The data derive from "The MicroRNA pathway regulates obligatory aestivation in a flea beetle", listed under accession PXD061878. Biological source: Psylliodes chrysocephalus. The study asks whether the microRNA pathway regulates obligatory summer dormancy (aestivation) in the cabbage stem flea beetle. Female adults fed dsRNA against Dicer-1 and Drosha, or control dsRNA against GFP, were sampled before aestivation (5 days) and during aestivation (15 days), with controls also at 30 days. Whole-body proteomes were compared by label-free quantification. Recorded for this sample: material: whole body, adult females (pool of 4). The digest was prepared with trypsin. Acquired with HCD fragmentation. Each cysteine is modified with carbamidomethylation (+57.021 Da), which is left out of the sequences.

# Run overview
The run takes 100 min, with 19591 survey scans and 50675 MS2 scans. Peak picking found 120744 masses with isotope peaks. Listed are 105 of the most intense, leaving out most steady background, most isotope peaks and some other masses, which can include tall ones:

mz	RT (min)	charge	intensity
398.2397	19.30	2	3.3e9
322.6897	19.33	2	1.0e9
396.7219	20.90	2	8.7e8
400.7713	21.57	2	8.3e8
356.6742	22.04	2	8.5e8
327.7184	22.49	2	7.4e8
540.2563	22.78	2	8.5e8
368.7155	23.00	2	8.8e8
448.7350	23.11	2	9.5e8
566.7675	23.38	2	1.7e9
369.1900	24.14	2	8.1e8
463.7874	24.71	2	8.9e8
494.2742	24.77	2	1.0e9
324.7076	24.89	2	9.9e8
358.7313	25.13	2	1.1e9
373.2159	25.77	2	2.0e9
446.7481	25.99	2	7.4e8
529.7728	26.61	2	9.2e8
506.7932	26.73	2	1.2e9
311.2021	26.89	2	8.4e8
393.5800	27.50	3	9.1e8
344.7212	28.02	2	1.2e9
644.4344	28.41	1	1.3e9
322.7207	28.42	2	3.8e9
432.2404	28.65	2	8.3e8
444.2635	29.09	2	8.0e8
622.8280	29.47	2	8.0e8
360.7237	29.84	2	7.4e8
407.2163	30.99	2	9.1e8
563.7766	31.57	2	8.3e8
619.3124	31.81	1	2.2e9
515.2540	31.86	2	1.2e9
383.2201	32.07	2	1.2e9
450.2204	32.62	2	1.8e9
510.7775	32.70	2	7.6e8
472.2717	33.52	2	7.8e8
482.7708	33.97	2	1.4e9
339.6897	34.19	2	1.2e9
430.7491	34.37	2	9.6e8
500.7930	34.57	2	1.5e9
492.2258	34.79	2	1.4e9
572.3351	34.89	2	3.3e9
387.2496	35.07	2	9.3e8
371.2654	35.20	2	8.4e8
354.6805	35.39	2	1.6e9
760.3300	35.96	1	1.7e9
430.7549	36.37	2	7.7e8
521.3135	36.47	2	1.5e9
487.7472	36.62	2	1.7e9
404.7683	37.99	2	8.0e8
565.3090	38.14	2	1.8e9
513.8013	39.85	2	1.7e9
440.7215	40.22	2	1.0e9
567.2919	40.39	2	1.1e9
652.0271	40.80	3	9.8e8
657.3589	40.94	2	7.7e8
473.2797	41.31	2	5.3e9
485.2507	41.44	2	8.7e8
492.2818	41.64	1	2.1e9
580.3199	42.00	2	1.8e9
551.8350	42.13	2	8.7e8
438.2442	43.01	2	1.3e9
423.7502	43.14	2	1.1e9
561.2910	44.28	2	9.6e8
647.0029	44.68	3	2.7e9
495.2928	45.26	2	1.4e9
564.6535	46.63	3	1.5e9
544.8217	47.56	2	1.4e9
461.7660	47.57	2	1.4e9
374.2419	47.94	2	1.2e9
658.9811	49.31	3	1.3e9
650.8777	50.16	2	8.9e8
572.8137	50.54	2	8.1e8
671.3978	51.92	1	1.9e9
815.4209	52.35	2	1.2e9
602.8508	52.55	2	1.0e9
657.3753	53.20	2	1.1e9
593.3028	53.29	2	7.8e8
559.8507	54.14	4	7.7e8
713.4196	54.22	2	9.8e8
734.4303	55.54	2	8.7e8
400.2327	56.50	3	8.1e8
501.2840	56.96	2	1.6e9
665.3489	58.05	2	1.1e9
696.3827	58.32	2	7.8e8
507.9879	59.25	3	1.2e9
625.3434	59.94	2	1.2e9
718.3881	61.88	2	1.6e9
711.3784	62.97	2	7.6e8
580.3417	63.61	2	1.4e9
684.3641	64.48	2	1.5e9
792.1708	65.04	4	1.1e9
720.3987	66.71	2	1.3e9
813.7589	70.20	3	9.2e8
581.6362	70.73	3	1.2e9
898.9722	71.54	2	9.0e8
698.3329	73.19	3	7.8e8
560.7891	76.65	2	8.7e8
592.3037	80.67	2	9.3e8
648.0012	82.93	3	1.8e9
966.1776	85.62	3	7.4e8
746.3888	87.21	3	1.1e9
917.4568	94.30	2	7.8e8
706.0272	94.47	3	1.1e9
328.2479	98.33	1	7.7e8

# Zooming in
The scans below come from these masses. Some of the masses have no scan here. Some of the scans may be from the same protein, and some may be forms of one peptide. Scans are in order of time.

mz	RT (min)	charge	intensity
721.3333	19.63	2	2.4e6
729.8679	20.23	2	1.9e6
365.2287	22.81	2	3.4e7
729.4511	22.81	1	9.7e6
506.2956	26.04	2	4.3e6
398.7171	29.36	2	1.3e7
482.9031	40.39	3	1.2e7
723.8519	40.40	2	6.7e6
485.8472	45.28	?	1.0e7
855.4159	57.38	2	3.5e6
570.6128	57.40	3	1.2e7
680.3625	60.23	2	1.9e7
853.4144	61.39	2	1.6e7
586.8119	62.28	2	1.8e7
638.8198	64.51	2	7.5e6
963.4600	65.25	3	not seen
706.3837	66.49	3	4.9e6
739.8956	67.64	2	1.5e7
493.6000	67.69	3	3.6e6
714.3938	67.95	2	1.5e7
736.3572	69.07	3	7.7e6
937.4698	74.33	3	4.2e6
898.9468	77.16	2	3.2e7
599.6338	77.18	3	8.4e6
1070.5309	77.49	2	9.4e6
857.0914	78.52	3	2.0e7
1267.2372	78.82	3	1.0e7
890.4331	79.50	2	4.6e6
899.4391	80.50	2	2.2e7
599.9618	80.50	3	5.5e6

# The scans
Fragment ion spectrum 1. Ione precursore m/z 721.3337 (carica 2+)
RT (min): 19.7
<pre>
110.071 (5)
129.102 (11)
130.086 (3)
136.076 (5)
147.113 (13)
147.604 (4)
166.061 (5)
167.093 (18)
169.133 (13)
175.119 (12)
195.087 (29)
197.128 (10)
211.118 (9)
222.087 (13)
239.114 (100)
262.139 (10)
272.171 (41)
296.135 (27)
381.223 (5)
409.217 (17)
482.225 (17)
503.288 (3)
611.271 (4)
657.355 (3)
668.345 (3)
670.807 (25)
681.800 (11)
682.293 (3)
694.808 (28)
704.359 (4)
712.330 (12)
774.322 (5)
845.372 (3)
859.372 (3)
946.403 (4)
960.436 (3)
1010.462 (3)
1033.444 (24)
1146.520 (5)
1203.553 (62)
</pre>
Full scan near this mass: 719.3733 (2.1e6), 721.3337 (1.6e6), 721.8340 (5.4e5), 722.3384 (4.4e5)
Possible identities:
  THGISTAYEGYDK (prob. 99%)
Interpreted peaks:
239.114,b2
1203.553,y11
195.087,internal-HG
296.135,b3
670.807,y12^2
1033.444,y9
167.093,internal-HG-CO
482.225,y4
409.217,b4
147.113,y1
712.330,prec-H2O^2
129.102,y1-H2O
262.139,y2
211.118,a2
136.076,Y immonium
1146.520,y10
381.223,a4
110.071,H immonium
774.322,y6
946.403,y8
611.271,y5
960.436,b9
845.372,y7
130.086,y1-NH3
668.345,b7

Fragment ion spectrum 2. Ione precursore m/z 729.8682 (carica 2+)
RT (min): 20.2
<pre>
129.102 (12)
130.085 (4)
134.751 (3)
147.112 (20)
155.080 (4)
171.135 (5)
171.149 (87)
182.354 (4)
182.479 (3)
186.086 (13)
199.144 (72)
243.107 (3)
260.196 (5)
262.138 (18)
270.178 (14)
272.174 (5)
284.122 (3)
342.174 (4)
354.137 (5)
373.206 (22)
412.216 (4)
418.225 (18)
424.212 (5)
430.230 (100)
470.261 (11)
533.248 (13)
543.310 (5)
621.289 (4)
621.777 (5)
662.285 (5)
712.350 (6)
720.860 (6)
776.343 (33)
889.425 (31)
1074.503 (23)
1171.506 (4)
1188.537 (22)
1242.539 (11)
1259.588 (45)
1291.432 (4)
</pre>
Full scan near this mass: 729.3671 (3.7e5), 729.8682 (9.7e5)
Possible identities:
  VVANGQLNEDGVDK via the M+1 peak (prob. 99%)
Interpreted peaks:
171.149,a2
199.144,b2
1259.588,y12
776.343,y7
889.425,y8
1074.503,y10
1188.537,y11
147.112,y1
262.138,y2
418.225,y4
270.178,b3
186.086,internal-AN
533.248,y5
129.102,y1-H2O
1242.539,y12-NH3
720.860,prec-NH3^2
662.285,y6
621.777,y12-NH3^2
424.212,b5-NH3
621.289,y12-H2O^2
1171.506,y11-NH3
130.085,y1-NH3
342.174,internal-VANG
243.107,internal-ANG

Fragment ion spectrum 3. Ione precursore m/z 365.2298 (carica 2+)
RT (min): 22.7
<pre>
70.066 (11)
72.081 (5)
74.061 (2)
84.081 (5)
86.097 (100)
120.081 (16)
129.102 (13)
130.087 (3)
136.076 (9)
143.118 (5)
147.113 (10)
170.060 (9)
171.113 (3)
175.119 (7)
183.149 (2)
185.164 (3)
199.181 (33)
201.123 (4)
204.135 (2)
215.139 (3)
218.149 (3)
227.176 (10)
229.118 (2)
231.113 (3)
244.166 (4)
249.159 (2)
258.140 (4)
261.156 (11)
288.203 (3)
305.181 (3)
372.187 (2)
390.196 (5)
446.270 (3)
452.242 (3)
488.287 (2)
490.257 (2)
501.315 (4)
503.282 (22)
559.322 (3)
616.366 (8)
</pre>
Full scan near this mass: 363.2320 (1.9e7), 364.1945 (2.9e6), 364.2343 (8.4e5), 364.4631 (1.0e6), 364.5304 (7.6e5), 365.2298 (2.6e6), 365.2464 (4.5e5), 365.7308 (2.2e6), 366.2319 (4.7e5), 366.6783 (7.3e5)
Possible identities:
  LLLEGGK (prob. 98%)
Interpreted peaks:
86.097,L/I immonium
199.181,a2
503.282,y5
129.102,y1-H2O
261.156,y3
227.176,b2
147.113,y1
616.366,y6
84.081,K-NH3 immonium
390.196,y4
130.087,y1-NH3
372.187,y4-H2O
204.135,y2

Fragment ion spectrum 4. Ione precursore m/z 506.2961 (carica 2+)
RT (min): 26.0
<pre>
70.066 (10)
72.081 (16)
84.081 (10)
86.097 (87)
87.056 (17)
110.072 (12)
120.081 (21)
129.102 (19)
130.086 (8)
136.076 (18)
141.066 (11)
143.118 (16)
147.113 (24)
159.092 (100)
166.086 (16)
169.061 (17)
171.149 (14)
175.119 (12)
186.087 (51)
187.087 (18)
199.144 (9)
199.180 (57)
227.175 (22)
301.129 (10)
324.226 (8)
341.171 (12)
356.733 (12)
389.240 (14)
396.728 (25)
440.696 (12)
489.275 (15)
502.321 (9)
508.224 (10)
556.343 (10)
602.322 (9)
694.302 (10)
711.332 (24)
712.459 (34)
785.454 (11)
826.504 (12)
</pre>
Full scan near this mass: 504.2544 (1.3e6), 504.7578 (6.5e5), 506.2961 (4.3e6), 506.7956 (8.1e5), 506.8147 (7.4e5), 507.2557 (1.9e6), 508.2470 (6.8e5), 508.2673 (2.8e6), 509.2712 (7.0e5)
Possible identities:
  ANNPIILEK (prob. 99%)
Interpreted peaks:
86.097,L/I immonium
186.087,b2
712.459,y6
147.113,y1
129.102,y1-H2O
87.056,N immonium
169.061,b2-NH3
389.240,y3
356.733,y6^2
826.504,y7
70.066,P immonium
84.081,K-NH3 immonium
502.321,y4
130.086,y1-NH3
324.226,internal-PII

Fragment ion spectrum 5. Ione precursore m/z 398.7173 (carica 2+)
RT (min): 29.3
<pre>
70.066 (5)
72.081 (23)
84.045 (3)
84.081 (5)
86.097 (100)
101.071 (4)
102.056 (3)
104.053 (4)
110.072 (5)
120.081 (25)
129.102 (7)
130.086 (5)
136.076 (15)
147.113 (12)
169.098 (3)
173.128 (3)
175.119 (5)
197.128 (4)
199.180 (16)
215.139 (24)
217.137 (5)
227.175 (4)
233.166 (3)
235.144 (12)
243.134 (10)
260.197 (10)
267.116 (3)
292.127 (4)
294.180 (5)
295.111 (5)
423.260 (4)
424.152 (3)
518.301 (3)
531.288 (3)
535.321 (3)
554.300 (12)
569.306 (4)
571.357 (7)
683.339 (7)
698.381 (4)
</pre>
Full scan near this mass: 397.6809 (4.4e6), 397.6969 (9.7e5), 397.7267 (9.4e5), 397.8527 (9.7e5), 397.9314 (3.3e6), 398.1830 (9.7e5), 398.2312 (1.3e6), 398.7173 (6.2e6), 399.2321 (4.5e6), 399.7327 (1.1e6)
Possible identities: no confident match

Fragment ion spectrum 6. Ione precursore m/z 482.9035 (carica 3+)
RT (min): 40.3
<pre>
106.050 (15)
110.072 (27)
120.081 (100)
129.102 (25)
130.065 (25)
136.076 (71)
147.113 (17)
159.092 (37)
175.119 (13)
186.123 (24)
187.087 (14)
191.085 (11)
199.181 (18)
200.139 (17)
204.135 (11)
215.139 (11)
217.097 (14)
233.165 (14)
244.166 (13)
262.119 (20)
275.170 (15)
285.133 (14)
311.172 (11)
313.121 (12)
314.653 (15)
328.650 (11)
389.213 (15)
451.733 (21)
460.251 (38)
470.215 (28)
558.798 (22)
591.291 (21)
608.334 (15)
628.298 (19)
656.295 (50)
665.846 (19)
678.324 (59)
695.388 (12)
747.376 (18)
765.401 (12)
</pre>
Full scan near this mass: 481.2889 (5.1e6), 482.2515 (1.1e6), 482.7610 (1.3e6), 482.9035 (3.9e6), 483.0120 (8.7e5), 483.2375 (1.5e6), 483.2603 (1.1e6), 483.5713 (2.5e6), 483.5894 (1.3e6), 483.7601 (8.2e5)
Possible identities:
  HFGAGWLSMANAGK (prob. 99%)
Interpreted peaks:
120.081,F immonium
678.324,y7
656.295,b6
460.251,y5
159.092,W immonium
470.215,b5
110.072,H immonium
129.102,y1-H2O
186.123,y2-H2O
591.291,y6
628.298,a6
147.113,y1
389.213,y4
275.170,y3
285.133,b2
204.135,y2
328.650,b6^2

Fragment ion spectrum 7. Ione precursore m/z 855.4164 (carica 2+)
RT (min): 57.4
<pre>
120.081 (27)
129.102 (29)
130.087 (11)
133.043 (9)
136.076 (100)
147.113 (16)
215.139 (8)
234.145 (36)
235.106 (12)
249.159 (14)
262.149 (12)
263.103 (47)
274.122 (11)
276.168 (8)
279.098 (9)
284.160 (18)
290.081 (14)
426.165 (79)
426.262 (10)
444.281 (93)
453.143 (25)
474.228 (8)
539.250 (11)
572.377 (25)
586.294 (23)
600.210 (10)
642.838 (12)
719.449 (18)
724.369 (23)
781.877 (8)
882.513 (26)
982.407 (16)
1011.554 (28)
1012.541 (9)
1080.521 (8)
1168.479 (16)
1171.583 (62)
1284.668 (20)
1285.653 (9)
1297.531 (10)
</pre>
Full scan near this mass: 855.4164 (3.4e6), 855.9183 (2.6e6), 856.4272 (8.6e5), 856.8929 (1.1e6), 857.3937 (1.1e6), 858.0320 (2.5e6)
Possible identities:
  FDYLCEYFKPLSK (prob. 99%)
Interpreted peaks:
136.076,Y immonium
444.281,y4
426.165,b3
1171.583,y9
263.103,b2
234.145,y2
129.102,y1-H2O
1011.554,y8
120.081,F immonium
882.513,y7
453.143,internal-CEY
572.377,y5
586.294,y9^2
724.369,y11^2
1284.668,y10
719.449,y6
147.113,y1
290.081,internal-CE
235.106,a2
642.838,y10^2
130.087,y1-NH3
539.250,b4
274.122,internal-LC
600.210,internal-CEYF
279.098,internal-DY
133.043,C(cam) immonium
781.877,y12^2
Probable co-eluting peptide: TTVLEWSCFNPDSR/2 at m/z 856.39, with y2 262.149, y4 474.228, y8 982.407, y9 1168.479, y10 1297.531

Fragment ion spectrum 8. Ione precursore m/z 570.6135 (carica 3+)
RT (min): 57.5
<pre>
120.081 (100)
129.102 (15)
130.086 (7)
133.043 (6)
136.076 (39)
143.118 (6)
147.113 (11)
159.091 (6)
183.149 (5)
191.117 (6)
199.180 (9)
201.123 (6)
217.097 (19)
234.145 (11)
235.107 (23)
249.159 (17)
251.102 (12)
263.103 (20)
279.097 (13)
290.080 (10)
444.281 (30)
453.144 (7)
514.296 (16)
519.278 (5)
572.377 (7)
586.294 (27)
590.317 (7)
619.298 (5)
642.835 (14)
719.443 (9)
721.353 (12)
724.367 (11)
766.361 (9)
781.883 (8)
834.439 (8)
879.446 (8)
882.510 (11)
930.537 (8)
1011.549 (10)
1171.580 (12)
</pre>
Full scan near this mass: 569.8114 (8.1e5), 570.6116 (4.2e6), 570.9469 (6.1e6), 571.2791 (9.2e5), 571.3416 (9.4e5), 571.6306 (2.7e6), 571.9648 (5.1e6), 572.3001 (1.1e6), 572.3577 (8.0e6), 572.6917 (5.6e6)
The same neutral mass as scan 7, at another charge and at about the same time. Recurring here: that scan's y6, y7, y8, y9, y9^2, y10^2, y11^2 and y12^2.
Possible identities:
  FDYLCEYFKPLSK (prob. 99%)
Interpreted peaks:
120.081,F immonium
136.076,Y immonium
444.281,y4
586.294,y9^2
235.107,a2
263.103,b2
129.102,y1-H2O
642.835,y10^2
279.097,internal-DY
251.102,internal-DY-CO
1171.580,y9
724.367,y11^2
234.145,y2
882.510,y7
147.113,y1
1011.549,y8
290.080,internal-CE
719.443,y6
781.883,y12^2
453.144,internal-CEY
130.086,y1-NH3
572.377,y5
201.123,internal-LS
133.043,C(cam) immonium

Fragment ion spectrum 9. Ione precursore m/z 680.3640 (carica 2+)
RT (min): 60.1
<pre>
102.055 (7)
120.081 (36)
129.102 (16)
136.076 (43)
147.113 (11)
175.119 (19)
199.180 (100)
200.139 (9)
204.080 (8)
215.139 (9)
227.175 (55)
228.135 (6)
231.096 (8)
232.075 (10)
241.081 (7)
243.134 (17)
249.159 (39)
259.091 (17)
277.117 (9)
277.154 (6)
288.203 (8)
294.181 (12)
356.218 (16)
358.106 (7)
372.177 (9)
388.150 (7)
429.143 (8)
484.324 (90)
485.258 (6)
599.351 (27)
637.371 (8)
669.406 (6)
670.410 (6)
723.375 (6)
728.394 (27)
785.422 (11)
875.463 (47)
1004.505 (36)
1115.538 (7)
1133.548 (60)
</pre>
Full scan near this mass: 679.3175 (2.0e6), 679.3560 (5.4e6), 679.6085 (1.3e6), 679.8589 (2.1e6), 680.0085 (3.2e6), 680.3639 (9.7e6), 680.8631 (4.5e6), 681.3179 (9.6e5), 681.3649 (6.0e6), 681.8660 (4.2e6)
Possible identities:
  LLEEFEDPVLR (prob. 99%)
Interpreted peaks:
199.180,a2
484.324,y4
1133.548,y9
227.175,b2
875.463,y7
120.081,F immonium
1004.505,y8
728.394,y6
599.351,y5
175.119,y1
243.134,internal-LE
259.091,internal-EE
356.218,b3
215.139,internal-LE-CO
372.177,internal-LEE
277.117,internal-EF
231.096,internal-EE-CO
288.203,y2
1115.538,y9-H2O
241.081,internal-EE-H2O
102.055,E immonium
485.258,b4

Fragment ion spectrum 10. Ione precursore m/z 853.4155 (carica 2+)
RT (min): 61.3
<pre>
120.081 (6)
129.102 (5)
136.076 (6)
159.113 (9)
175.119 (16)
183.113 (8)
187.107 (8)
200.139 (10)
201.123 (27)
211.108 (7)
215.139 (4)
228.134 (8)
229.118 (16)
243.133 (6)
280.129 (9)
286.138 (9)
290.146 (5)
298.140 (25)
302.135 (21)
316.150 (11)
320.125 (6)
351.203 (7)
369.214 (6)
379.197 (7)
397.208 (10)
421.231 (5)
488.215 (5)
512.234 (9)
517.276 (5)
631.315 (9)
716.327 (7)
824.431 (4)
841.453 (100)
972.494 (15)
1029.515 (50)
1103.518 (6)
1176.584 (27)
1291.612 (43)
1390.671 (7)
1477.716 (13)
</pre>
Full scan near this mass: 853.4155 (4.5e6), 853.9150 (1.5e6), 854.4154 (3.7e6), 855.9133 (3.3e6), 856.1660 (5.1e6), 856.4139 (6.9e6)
Possible identities:
  EVSVDFGMPLNQVDR (prob. 99%)
Interpreted peaks:
841.453,y7
1029.515,y9
1291.612,y11
201.123,a2
1176.584,y10
298.140,b3-H2O
302.135,internal-SVD
229.118,b2
175.119,y1
972.494,y8
1477.716,y13
316.150,b3
200.139,internal-LN-CO
397.208,b4-H2O
512.234,b5-H2O
631.315,y5
159.113,internal-VS-CO
187.107,internal-VS
228.134,internal-LN
716.327,b7-H2O
1390.671,y12
211.108,b2-H2O
320.125,internal-DFG
120.081,F immonium
290.146,y2
421.231,y7^2
517.276,y4
824.431,y7-NH3

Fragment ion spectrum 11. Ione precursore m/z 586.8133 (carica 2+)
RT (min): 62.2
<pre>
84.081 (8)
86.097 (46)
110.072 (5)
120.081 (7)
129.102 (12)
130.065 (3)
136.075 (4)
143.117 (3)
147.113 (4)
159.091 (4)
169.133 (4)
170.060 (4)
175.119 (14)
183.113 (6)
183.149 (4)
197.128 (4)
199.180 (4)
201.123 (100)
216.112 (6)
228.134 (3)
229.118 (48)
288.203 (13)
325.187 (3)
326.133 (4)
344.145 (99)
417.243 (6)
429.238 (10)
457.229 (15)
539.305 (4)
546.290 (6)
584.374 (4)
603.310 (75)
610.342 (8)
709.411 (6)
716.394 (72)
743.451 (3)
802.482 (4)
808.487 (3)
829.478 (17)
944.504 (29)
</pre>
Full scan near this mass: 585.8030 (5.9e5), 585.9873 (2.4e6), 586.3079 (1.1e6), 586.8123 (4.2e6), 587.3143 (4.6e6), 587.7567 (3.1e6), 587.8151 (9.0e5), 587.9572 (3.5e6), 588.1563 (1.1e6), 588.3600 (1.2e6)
Possible identities:
  DLDIIGEELR (prob. 99%)
Interpreted peaks:
201.123,a2
344.145,b3
603.310,y5
716.394,y6
229.118,b2
86.097,L/I immonium
944.504,y8
829.478,y7
457.229,b4
175.119,y1
288.203,y2
417.243,y3
546.290,y4
326.133,b3-H2O

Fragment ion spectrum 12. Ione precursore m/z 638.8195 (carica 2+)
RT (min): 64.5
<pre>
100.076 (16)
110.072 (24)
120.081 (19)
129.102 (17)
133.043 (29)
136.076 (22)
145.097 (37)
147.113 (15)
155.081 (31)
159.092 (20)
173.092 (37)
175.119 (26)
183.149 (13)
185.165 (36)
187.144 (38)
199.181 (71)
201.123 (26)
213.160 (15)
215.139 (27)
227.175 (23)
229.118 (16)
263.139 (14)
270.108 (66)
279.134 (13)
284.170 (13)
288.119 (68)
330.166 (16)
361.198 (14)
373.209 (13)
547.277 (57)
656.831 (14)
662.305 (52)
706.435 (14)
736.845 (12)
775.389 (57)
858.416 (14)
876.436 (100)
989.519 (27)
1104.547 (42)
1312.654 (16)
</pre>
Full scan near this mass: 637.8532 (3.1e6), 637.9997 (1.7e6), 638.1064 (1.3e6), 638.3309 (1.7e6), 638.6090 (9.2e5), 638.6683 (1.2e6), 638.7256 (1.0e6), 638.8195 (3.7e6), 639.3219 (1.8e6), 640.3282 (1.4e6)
Possible identities:
  ATDLTIDWWR (prob. 99%)
Interpreted peaks:
876.436,y6
288.119,b3
270.108,b3-H2O
775.389,y5
547.277,y3
662.305,y4
1104.547,y8
187.144,internal-LT-CO
173.092,b2
145.097,a2
155.081,b2-H2O
989.519,y7
215.139,internal-LT
201.123,internal-DL-CO
175.119,y1
159.092,W immonium
330.166,internal-TDL
229.118,internal-DL
361.198,y2

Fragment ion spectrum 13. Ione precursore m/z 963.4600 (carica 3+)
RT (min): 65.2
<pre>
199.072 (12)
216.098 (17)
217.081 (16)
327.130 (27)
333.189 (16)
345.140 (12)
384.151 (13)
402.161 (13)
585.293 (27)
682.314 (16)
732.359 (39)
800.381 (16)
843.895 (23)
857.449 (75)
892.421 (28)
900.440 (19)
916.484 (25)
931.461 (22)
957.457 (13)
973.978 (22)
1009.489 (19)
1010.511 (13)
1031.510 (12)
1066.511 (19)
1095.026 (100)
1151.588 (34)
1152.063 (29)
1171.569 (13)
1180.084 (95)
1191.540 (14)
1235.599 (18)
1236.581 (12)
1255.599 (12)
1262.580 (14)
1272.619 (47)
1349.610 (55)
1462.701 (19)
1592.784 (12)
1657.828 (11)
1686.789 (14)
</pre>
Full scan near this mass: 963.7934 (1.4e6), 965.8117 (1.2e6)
Possible identities:
  GASEGQGLGNAFLSHISACDAIFHLCR (prob. 99%)
Interpreted peaks:
1095.026,y19^2
1180.084,y21^2
1349.610,y11
1272.619,y23^2
732.359,y5
327.130,b4-H2O
585.293,y4
916.484,y7
843.895,y14^2
973.978,y16^2
1462.701,y12
1009.489,y17^2
900.440,y15^2
1066.511,y18^2
1235.599,y22-NH3^2
216.098,b3
217.081,internal-SE
800.381,y13^2
682.314,b8-H2O
1262.580,y10
1191.540,y9
1686.789,y14
402.161,b5
384.151,b5-H2O
957.457,prec-H2O^3
1171.569,y21-NH3^2
345.140,b4
1031.510,y8
199.072,internal-SE-H2O

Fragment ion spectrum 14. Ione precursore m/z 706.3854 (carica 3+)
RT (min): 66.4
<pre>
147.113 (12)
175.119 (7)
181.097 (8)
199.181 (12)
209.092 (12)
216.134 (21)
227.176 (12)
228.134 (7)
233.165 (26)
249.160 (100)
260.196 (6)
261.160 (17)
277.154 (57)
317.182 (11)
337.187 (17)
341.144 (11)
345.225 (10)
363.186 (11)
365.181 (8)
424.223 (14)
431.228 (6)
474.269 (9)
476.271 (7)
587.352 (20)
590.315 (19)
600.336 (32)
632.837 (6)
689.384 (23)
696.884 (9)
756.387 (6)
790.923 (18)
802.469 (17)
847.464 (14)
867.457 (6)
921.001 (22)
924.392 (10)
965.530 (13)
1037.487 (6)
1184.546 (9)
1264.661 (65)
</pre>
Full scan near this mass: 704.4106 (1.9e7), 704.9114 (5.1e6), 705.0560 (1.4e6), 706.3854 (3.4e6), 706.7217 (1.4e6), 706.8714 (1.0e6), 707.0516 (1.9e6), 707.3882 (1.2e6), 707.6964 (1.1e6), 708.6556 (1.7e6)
Possible identities:
  YLFLTSKPAMYLVNLSEK (prob. 99%)
Interpreted peaks:
249.160,a2
1264.661,y11
277.154,b2
233.165,internal-LF-CO
689.384,y6
921.001,y16^2
216.134,internal-SK
590.315,y5
790.923,y14^2
261.160,internal-LF
802.469,y7
847.464,y15^2
424.223,b3
965.530,y8
147.113,y1
317.182,internal-TSK
363.186,y3
696.884,y12^2
228.134,internal-NL
476.271,y4
632.837,y11^2

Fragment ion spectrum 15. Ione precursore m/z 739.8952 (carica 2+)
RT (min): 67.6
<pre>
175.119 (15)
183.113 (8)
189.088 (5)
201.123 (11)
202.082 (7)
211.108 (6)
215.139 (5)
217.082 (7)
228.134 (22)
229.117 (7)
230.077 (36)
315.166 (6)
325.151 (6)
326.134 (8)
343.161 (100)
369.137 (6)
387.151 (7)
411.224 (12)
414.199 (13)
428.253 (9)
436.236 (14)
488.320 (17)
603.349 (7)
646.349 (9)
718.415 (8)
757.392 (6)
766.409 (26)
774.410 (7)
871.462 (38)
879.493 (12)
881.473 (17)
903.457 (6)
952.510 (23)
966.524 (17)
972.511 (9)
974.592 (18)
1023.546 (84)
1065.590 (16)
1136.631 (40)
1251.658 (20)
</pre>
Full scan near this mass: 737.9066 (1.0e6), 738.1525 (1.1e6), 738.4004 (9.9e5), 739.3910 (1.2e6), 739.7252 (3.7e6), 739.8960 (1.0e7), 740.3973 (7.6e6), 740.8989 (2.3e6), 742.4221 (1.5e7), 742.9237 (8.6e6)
Possible identities:
  NDIALAYLETSLR (prob. 99%)
Interpreted peaks:
343.161,b3
1136.631,y10
230.077,b2
952.510,y8
881.473,y7
1065.590,y9
175.119,y1
414.199,b4
201.123,internal-SL
718.415,y6
326.134,b3-NH3
183.113,internal-SL-H2O
229.117,internal-DI
202.082,a2
325.151,b3-H2O
315.166,a3
189.088,internal-TS
Probable co-eluting peptide: QFLSGQLEVELTPQGTLAER/3 at m/z 739.39, with y6 646.349, b7 774.410, y8 871.462, b8 903.457, y9 972.511

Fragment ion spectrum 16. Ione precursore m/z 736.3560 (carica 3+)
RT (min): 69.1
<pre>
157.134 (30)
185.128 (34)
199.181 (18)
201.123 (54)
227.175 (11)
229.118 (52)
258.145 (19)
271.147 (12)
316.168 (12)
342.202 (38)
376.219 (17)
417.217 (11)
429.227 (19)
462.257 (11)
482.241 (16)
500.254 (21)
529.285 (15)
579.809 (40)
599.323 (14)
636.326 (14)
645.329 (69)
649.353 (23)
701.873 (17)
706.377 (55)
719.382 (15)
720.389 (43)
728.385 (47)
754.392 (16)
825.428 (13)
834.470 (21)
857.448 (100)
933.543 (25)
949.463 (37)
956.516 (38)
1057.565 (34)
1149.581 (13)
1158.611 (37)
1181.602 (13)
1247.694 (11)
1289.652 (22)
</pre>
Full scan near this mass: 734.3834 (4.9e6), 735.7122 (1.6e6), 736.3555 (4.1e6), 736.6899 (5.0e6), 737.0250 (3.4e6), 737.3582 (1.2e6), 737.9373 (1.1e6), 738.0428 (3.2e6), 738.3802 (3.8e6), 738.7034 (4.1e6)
Possible identities:
  DIIIADCGAESINEPFSVEK (prob. 90%)
Interpreted peaks:
706.377,y6
201.123,a2
229.118,b2
342.202,b3
949.463,y8
258.145,y2-H2O
1149.581,y10
462.257,y4

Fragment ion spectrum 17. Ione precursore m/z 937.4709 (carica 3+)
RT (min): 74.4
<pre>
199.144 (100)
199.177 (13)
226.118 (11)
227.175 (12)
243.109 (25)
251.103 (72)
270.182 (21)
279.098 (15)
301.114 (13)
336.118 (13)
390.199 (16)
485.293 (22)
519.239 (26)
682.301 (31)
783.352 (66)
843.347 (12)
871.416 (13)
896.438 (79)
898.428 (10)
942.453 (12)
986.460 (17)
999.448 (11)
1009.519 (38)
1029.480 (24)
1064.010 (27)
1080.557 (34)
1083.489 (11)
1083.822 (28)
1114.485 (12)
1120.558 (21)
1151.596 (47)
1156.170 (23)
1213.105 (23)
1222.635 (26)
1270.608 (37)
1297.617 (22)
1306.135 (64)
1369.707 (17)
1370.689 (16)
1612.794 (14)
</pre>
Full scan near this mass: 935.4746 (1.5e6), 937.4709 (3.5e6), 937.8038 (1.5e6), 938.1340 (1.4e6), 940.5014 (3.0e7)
Possible identities:
  VVAN[Deamidated]GQLNEDGVDKFAAAIITYEQDK via the M+1 peak (prob. 90%)
Interpreted peaks:
199.144,b2
896.438,y7
783.352,y6
1306.135,y24^2
1151.596,y10
1009.519,y8
1270.608,y23^2
1080.557,y9
682.301,y5
1064.010,y19^2
519.239,y4
1222.635,y11
1213.105,y22^2
1297.617,y24-NH3^2
270.182,b3
1120.558,y20^2
1369.707,y12
390.199,y3
301.114,internal-N[Deamidated]GQ
227.175,internal-II

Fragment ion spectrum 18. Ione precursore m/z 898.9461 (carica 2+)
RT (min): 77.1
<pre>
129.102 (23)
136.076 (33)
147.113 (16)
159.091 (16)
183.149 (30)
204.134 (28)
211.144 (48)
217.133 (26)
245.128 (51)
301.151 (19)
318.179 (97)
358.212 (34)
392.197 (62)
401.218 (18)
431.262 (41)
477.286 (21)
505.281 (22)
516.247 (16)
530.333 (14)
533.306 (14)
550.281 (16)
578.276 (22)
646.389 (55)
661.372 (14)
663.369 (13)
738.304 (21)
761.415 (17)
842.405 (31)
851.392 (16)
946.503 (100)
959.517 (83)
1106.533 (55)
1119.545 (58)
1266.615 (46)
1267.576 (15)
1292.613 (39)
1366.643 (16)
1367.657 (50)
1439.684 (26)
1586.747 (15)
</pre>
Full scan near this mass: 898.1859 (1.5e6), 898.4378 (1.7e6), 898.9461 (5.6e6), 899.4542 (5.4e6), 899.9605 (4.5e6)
Possible identities:
  IPFFWCPTSMVINGK (prob. 99%)
Interpreted peaks:
946.503,y9
318.179,y3
392.197,internal-PFF
1106.533,y10
245.128,internal-PF
211.144,b2
431.262,y4
1292.613,y11
358.212,b3
842.405,y14^2
183.149,a2
204.134,y2
217.133,internal-PF-CO
1439.684,y12
129.102,y1-H2O
505.281,b4
578.276,internal-PFFW
477.286,a4
738.304,internal-PFFWC
301.151,y3-NH3
851.392,b6
1366.643,b11
516.247,internal-PTSMV
159.091,W immonium
147.113,y1
1586.747,y13
1267.576,b10
661.372,y6
530.333,y5

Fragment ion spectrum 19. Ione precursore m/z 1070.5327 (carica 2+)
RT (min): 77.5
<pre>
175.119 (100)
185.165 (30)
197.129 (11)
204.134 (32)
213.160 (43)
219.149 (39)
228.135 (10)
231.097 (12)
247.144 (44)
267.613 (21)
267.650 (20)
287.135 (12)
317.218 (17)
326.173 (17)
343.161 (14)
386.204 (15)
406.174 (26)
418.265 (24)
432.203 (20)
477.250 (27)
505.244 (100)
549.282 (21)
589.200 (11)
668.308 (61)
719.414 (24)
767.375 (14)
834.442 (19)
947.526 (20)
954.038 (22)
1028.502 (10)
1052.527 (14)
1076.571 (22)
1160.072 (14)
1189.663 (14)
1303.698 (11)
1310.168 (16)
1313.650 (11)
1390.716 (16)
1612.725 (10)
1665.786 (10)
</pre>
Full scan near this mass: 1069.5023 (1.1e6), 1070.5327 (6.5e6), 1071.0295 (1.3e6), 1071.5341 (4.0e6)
Possible identities:
  FVLNDCSNLELDGLMTIGK via the M+1 peak (prob. 98%)
Interpreted peaks:
247.144,b2
219.149,a2
204.134,y2
418.265,y4
719.414,y7
1076.571,y10
947.526,y9
834.442,y8
317.218,y3
1390.716,y13
767.375,y14-NH3^2
343.161,internal-LND
1189.663,y11
1303.698,y12
1665.786,y15

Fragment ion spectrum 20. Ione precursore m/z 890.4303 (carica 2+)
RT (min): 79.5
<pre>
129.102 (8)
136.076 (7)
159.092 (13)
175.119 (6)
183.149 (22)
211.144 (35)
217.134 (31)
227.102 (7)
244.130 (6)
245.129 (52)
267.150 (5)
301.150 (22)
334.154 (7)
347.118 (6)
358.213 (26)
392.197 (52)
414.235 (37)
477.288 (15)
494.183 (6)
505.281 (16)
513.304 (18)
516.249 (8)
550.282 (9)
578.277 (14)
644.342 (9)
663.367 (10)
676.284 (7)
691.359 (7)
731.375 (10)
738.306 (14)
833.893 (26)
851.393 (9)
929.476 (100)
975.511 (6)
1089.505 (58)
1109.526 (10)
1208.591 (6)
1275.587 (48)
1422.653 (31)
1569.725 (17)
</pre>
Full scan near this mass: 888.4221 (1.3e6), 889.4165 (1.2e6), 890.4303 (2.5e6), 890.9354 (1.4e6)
Compared with scan 18, this peptide measures about 17.03 Da lighter. The peaks in common include that scan's b2, b3, b4 and b6. Moved by the same mass: scan 18's y3 to 301.150, y4 to 414.235, y5 to 513.304, y6 to 644.342, y9 to 929.476.
Possible identities:
  IPFFWCPTSMVIN[Ammonia-loss]GK (prob. 70%)
Interpreted peaks:
929.476,y9
1089.505,y10
392.197,internal-PFF
245.129,internal-PF
1275.587,y11
414.235,y4
211.144,b2
217.134,internal-PF-CO
1422.653,y12
833.893,y14^2
358.213,b3
183.149,a2
301.150,y3
513.304,y5
1569.725,y13
505.281,b4
477.288,a4
578.277,internal-PFFW
738.306,internal-PFFWC
159.092,W immonium
663.367,a5
731.375,y7
644.342,y6
851.393,b6
516.249,internal-PTSMV
129.102,y1-H2O
691.359,b5
334.154,internal-FW
347.118,internal-WC
494.183,internal-FWC

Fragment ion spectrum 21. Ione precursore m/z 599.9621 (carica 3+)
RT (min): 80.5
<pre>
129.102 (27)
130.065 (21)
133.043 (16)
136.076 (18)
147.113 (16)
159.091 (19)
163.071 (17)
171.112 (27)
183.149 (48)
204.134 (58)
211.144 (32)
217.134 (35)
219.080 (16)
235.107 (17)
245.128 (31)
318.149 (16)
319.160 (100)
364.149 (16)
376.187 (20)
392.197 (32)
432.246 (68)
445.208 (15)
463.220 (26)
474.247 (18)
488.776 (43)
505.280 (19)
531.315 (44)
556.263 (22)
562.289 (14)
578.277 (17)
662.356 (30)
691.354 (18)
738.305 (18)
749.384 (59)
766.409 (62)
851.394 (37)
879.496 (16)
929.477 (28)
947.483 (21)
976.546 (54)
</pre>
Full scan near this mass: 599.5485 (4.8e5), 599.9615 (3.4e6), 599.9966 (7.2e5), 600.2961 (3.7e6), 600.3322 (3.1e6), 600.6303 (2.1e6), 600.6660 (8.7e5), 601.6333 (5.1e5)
Against scan 18, this peptide measures about 0.99 Da heavier. The peaks in common include that scan's b2, b4, b6, y1 and y2. Moved by the same mass: scan 18's y3 to 319.160, y4 to 432.246, y5 to 531.315, y6 to 662.356, y9 to 947.483.
Possible identities:
  IPFFWCPTSMVIN[Deamidated]GK (prob. 99%)
Interpreted peaks:
319.160,y3
432.246,y4
749.384,y7
204.134,y2
183.149,a2
531.315,y5
851.394,b6
217.134,internal-PF-CO
211.144,b2
392.197,internal-PFF
245.128,internal-PF
662.356,y6
929.477,y9-H2O
129.102,y1-H2O
947.483,y9
505.280,b4
159.091,W immonium
738.305,internal-PFFWC
474.247,y9^2
691.354,b5
578.277,internal-PFFW
147.113,y1
318.149,internal-SMV
219.080,internal-SM
133.043,C(cam) immonium

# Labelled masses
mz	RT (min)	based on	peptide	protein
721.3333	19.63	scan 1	THGISTAYEGYDK	Trans-1,2-dihydrobenzene-1,2-diol dehydrogenase (A0A9P0CIA7)
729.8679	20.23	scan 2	VVANGQLNEDGVDK via the M+1 peak	Trans-1,2-dihydrobenzene-1,2-diol dehydrogenase (A0A9P0CIA7)
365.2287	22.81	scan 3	LLLEGGK	Trans-1,2-dihydrobenzene-1,2-diol dehydrogenase (A0A9P0CIA7)
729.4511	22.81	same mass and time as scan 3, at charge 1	LLLEGGK	Trans-1,2-dihydrobenzene-1,2-diol dehydrogenase (A0A9P0CIA7)
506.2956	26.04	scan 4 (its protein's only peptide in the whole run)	ANNPIILEK	Pyridoxal phosphate homeostasis protein (A0A9P0D9E5) (rests on one peptide)
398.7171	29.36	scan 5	not assigned	-
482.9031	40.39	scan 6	HFGAGWLSMANAGK	Peptidyl-prolyl cis-trans isomerase (A0A9P0D631)
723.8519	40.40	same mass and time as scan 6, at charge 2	HFGAGWLSMANAGK	Peptidyl-prolyl cis-trans isomerase (A0A9P0D631)
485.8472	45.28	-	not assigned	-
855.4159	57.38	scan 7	FDYLCEYFKPLSK	Obg-like ATPase 1 (A0A9P0G7E7)
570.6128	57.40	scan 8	FDYLCEYFKPLSK	Obg-like ATPase 1 (A0A9P0G7E7)
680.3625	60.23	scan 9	LLEEFEDPVLR	Obg-like ATPase 1 (A0A9P0G7E7)
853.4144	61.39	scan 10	EVSVDFGMPLNQVDR	Trans-1,2-dihydrobenzene-1,2-diol dehydrogenase (A0A9P0CIA7)
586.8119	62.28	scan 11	DLDIIGEELR	Obg-like ATPase 1 (A0A9P0G7E7)
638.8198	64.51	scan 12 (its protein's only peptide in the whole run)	ATDLTIDWWR	Glycoside hydrolase family 28 (A0A9P0D4B9) (rests on one peptide)
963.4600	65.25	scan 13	GASEGQGLGNAFLSHISACDAIFHLCR	Obg-like ATPase 1 (A0A9P0G7E7)
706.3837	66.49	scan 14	YLFLTSKPAMYLVNLSEK	Obg-like ATPase 1 (A0A9P0G7E7)
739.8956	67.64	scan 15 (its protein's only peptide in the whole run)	NDIALAYLETSLR	Peptidase S1 domain-containing protein (A0A9P0G5D4) (rests on one peptide)
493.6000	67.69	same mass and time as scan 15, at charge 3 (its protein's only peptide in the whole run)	NDIALAYLETSLR	Peptidase S1 domain-containing protein (A0A9P0G5D4) (rests on one peptide)
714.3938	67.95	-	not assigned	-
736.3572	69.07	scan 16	DIIIADCGAESINEPFSVEK	Peptidyl-prolyl cis-trans isomerase (A0A9P0D631)
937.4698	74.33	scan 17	VVAN[Deamidated]GQLNEDGVDKFAAAIITYEQDK via the M+1 peak	Trans-1,2-dihydrobenzene-1,2-diol dehydrogenase (A0A9P0CIA7)
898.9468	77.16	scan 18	IPFFWCPTSMVINGK	Trans-1,2-dihydrobenzene-1,2-diol dehydrogenase (A0A9P0CIA7)
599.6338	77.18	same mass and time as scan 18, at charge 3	IPFFWCPTSMVINGK	Trans-1,2-dihydrobenzene-1,2-diol dehydrogenase (A0A9P0CIA7)
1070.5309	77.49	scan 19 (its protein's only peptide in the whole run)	FVLNDCSNLELDGLMTIGK via the M+1 peak	Pyridoxal phosphate homeostasis protein (A0A9P0D9E5) (rests on one peptide)
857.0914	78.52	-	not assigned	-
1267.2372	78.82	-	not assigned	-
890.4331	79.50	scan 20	IPFFWCPTSMVIN[Ammonia-loss]GK (uncertain)	Trans-1,2-dihydrobenzene-1,2-diol dehydrogenase (A0A9P0CIA7), if the peptide is right
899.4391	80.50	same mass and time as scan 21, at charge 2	IPFFWCPTSMVIN[Deamidated]GK	Trans-1,2-dihydrobenzene-1,2-diol dehydrogenase (A0A9P0CIA7)
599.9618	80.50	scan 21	IPFFWCPTSMVIN[Deamidated]GK	Trans-1,2-dihydrobenzene-1,2-diol dehydrogenase (A0A9P0CIA7)

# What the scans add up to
- Scans 1, 2, 3, 10, 17, 18 and 21: 6 peptides of Trans-1,2-dihydrobenzene-1,2-diol dehydrogenase (PSYICH_LOCUS4886, A0A9P0CIA7). These scans cover residues 48-60, 85-91, 149-163, 197-222 and 249-263 of its 335 residues. Scan 20 may belong here too.
- Scans 4 and 19: 2 peptides of Pyridoxal phosphate homeostasis protein (PSYICH_LOCUS14875, A0A9P0D9E5). These scans cover residues 83-91 and 174-192 of its 264 residues.
- Scans 6 and 16: 2 peptides of Peptidyl-prolyl cis-trans isomerase (PSYICH_LOCUS11068, A0A9P0D631). These scans cover residues 136-149 and 200-219 of its 224 residues.
- Scans 7, 8, 9, 11, 13 and 14: 5 peptides of Obg-like ATPase 1 (PSYICH_LOCUS1625, A0A9P0G7E7). These scans cover residues 70-82, 98-124, 143-152, 215-232 and 269-279 of its 398 residues.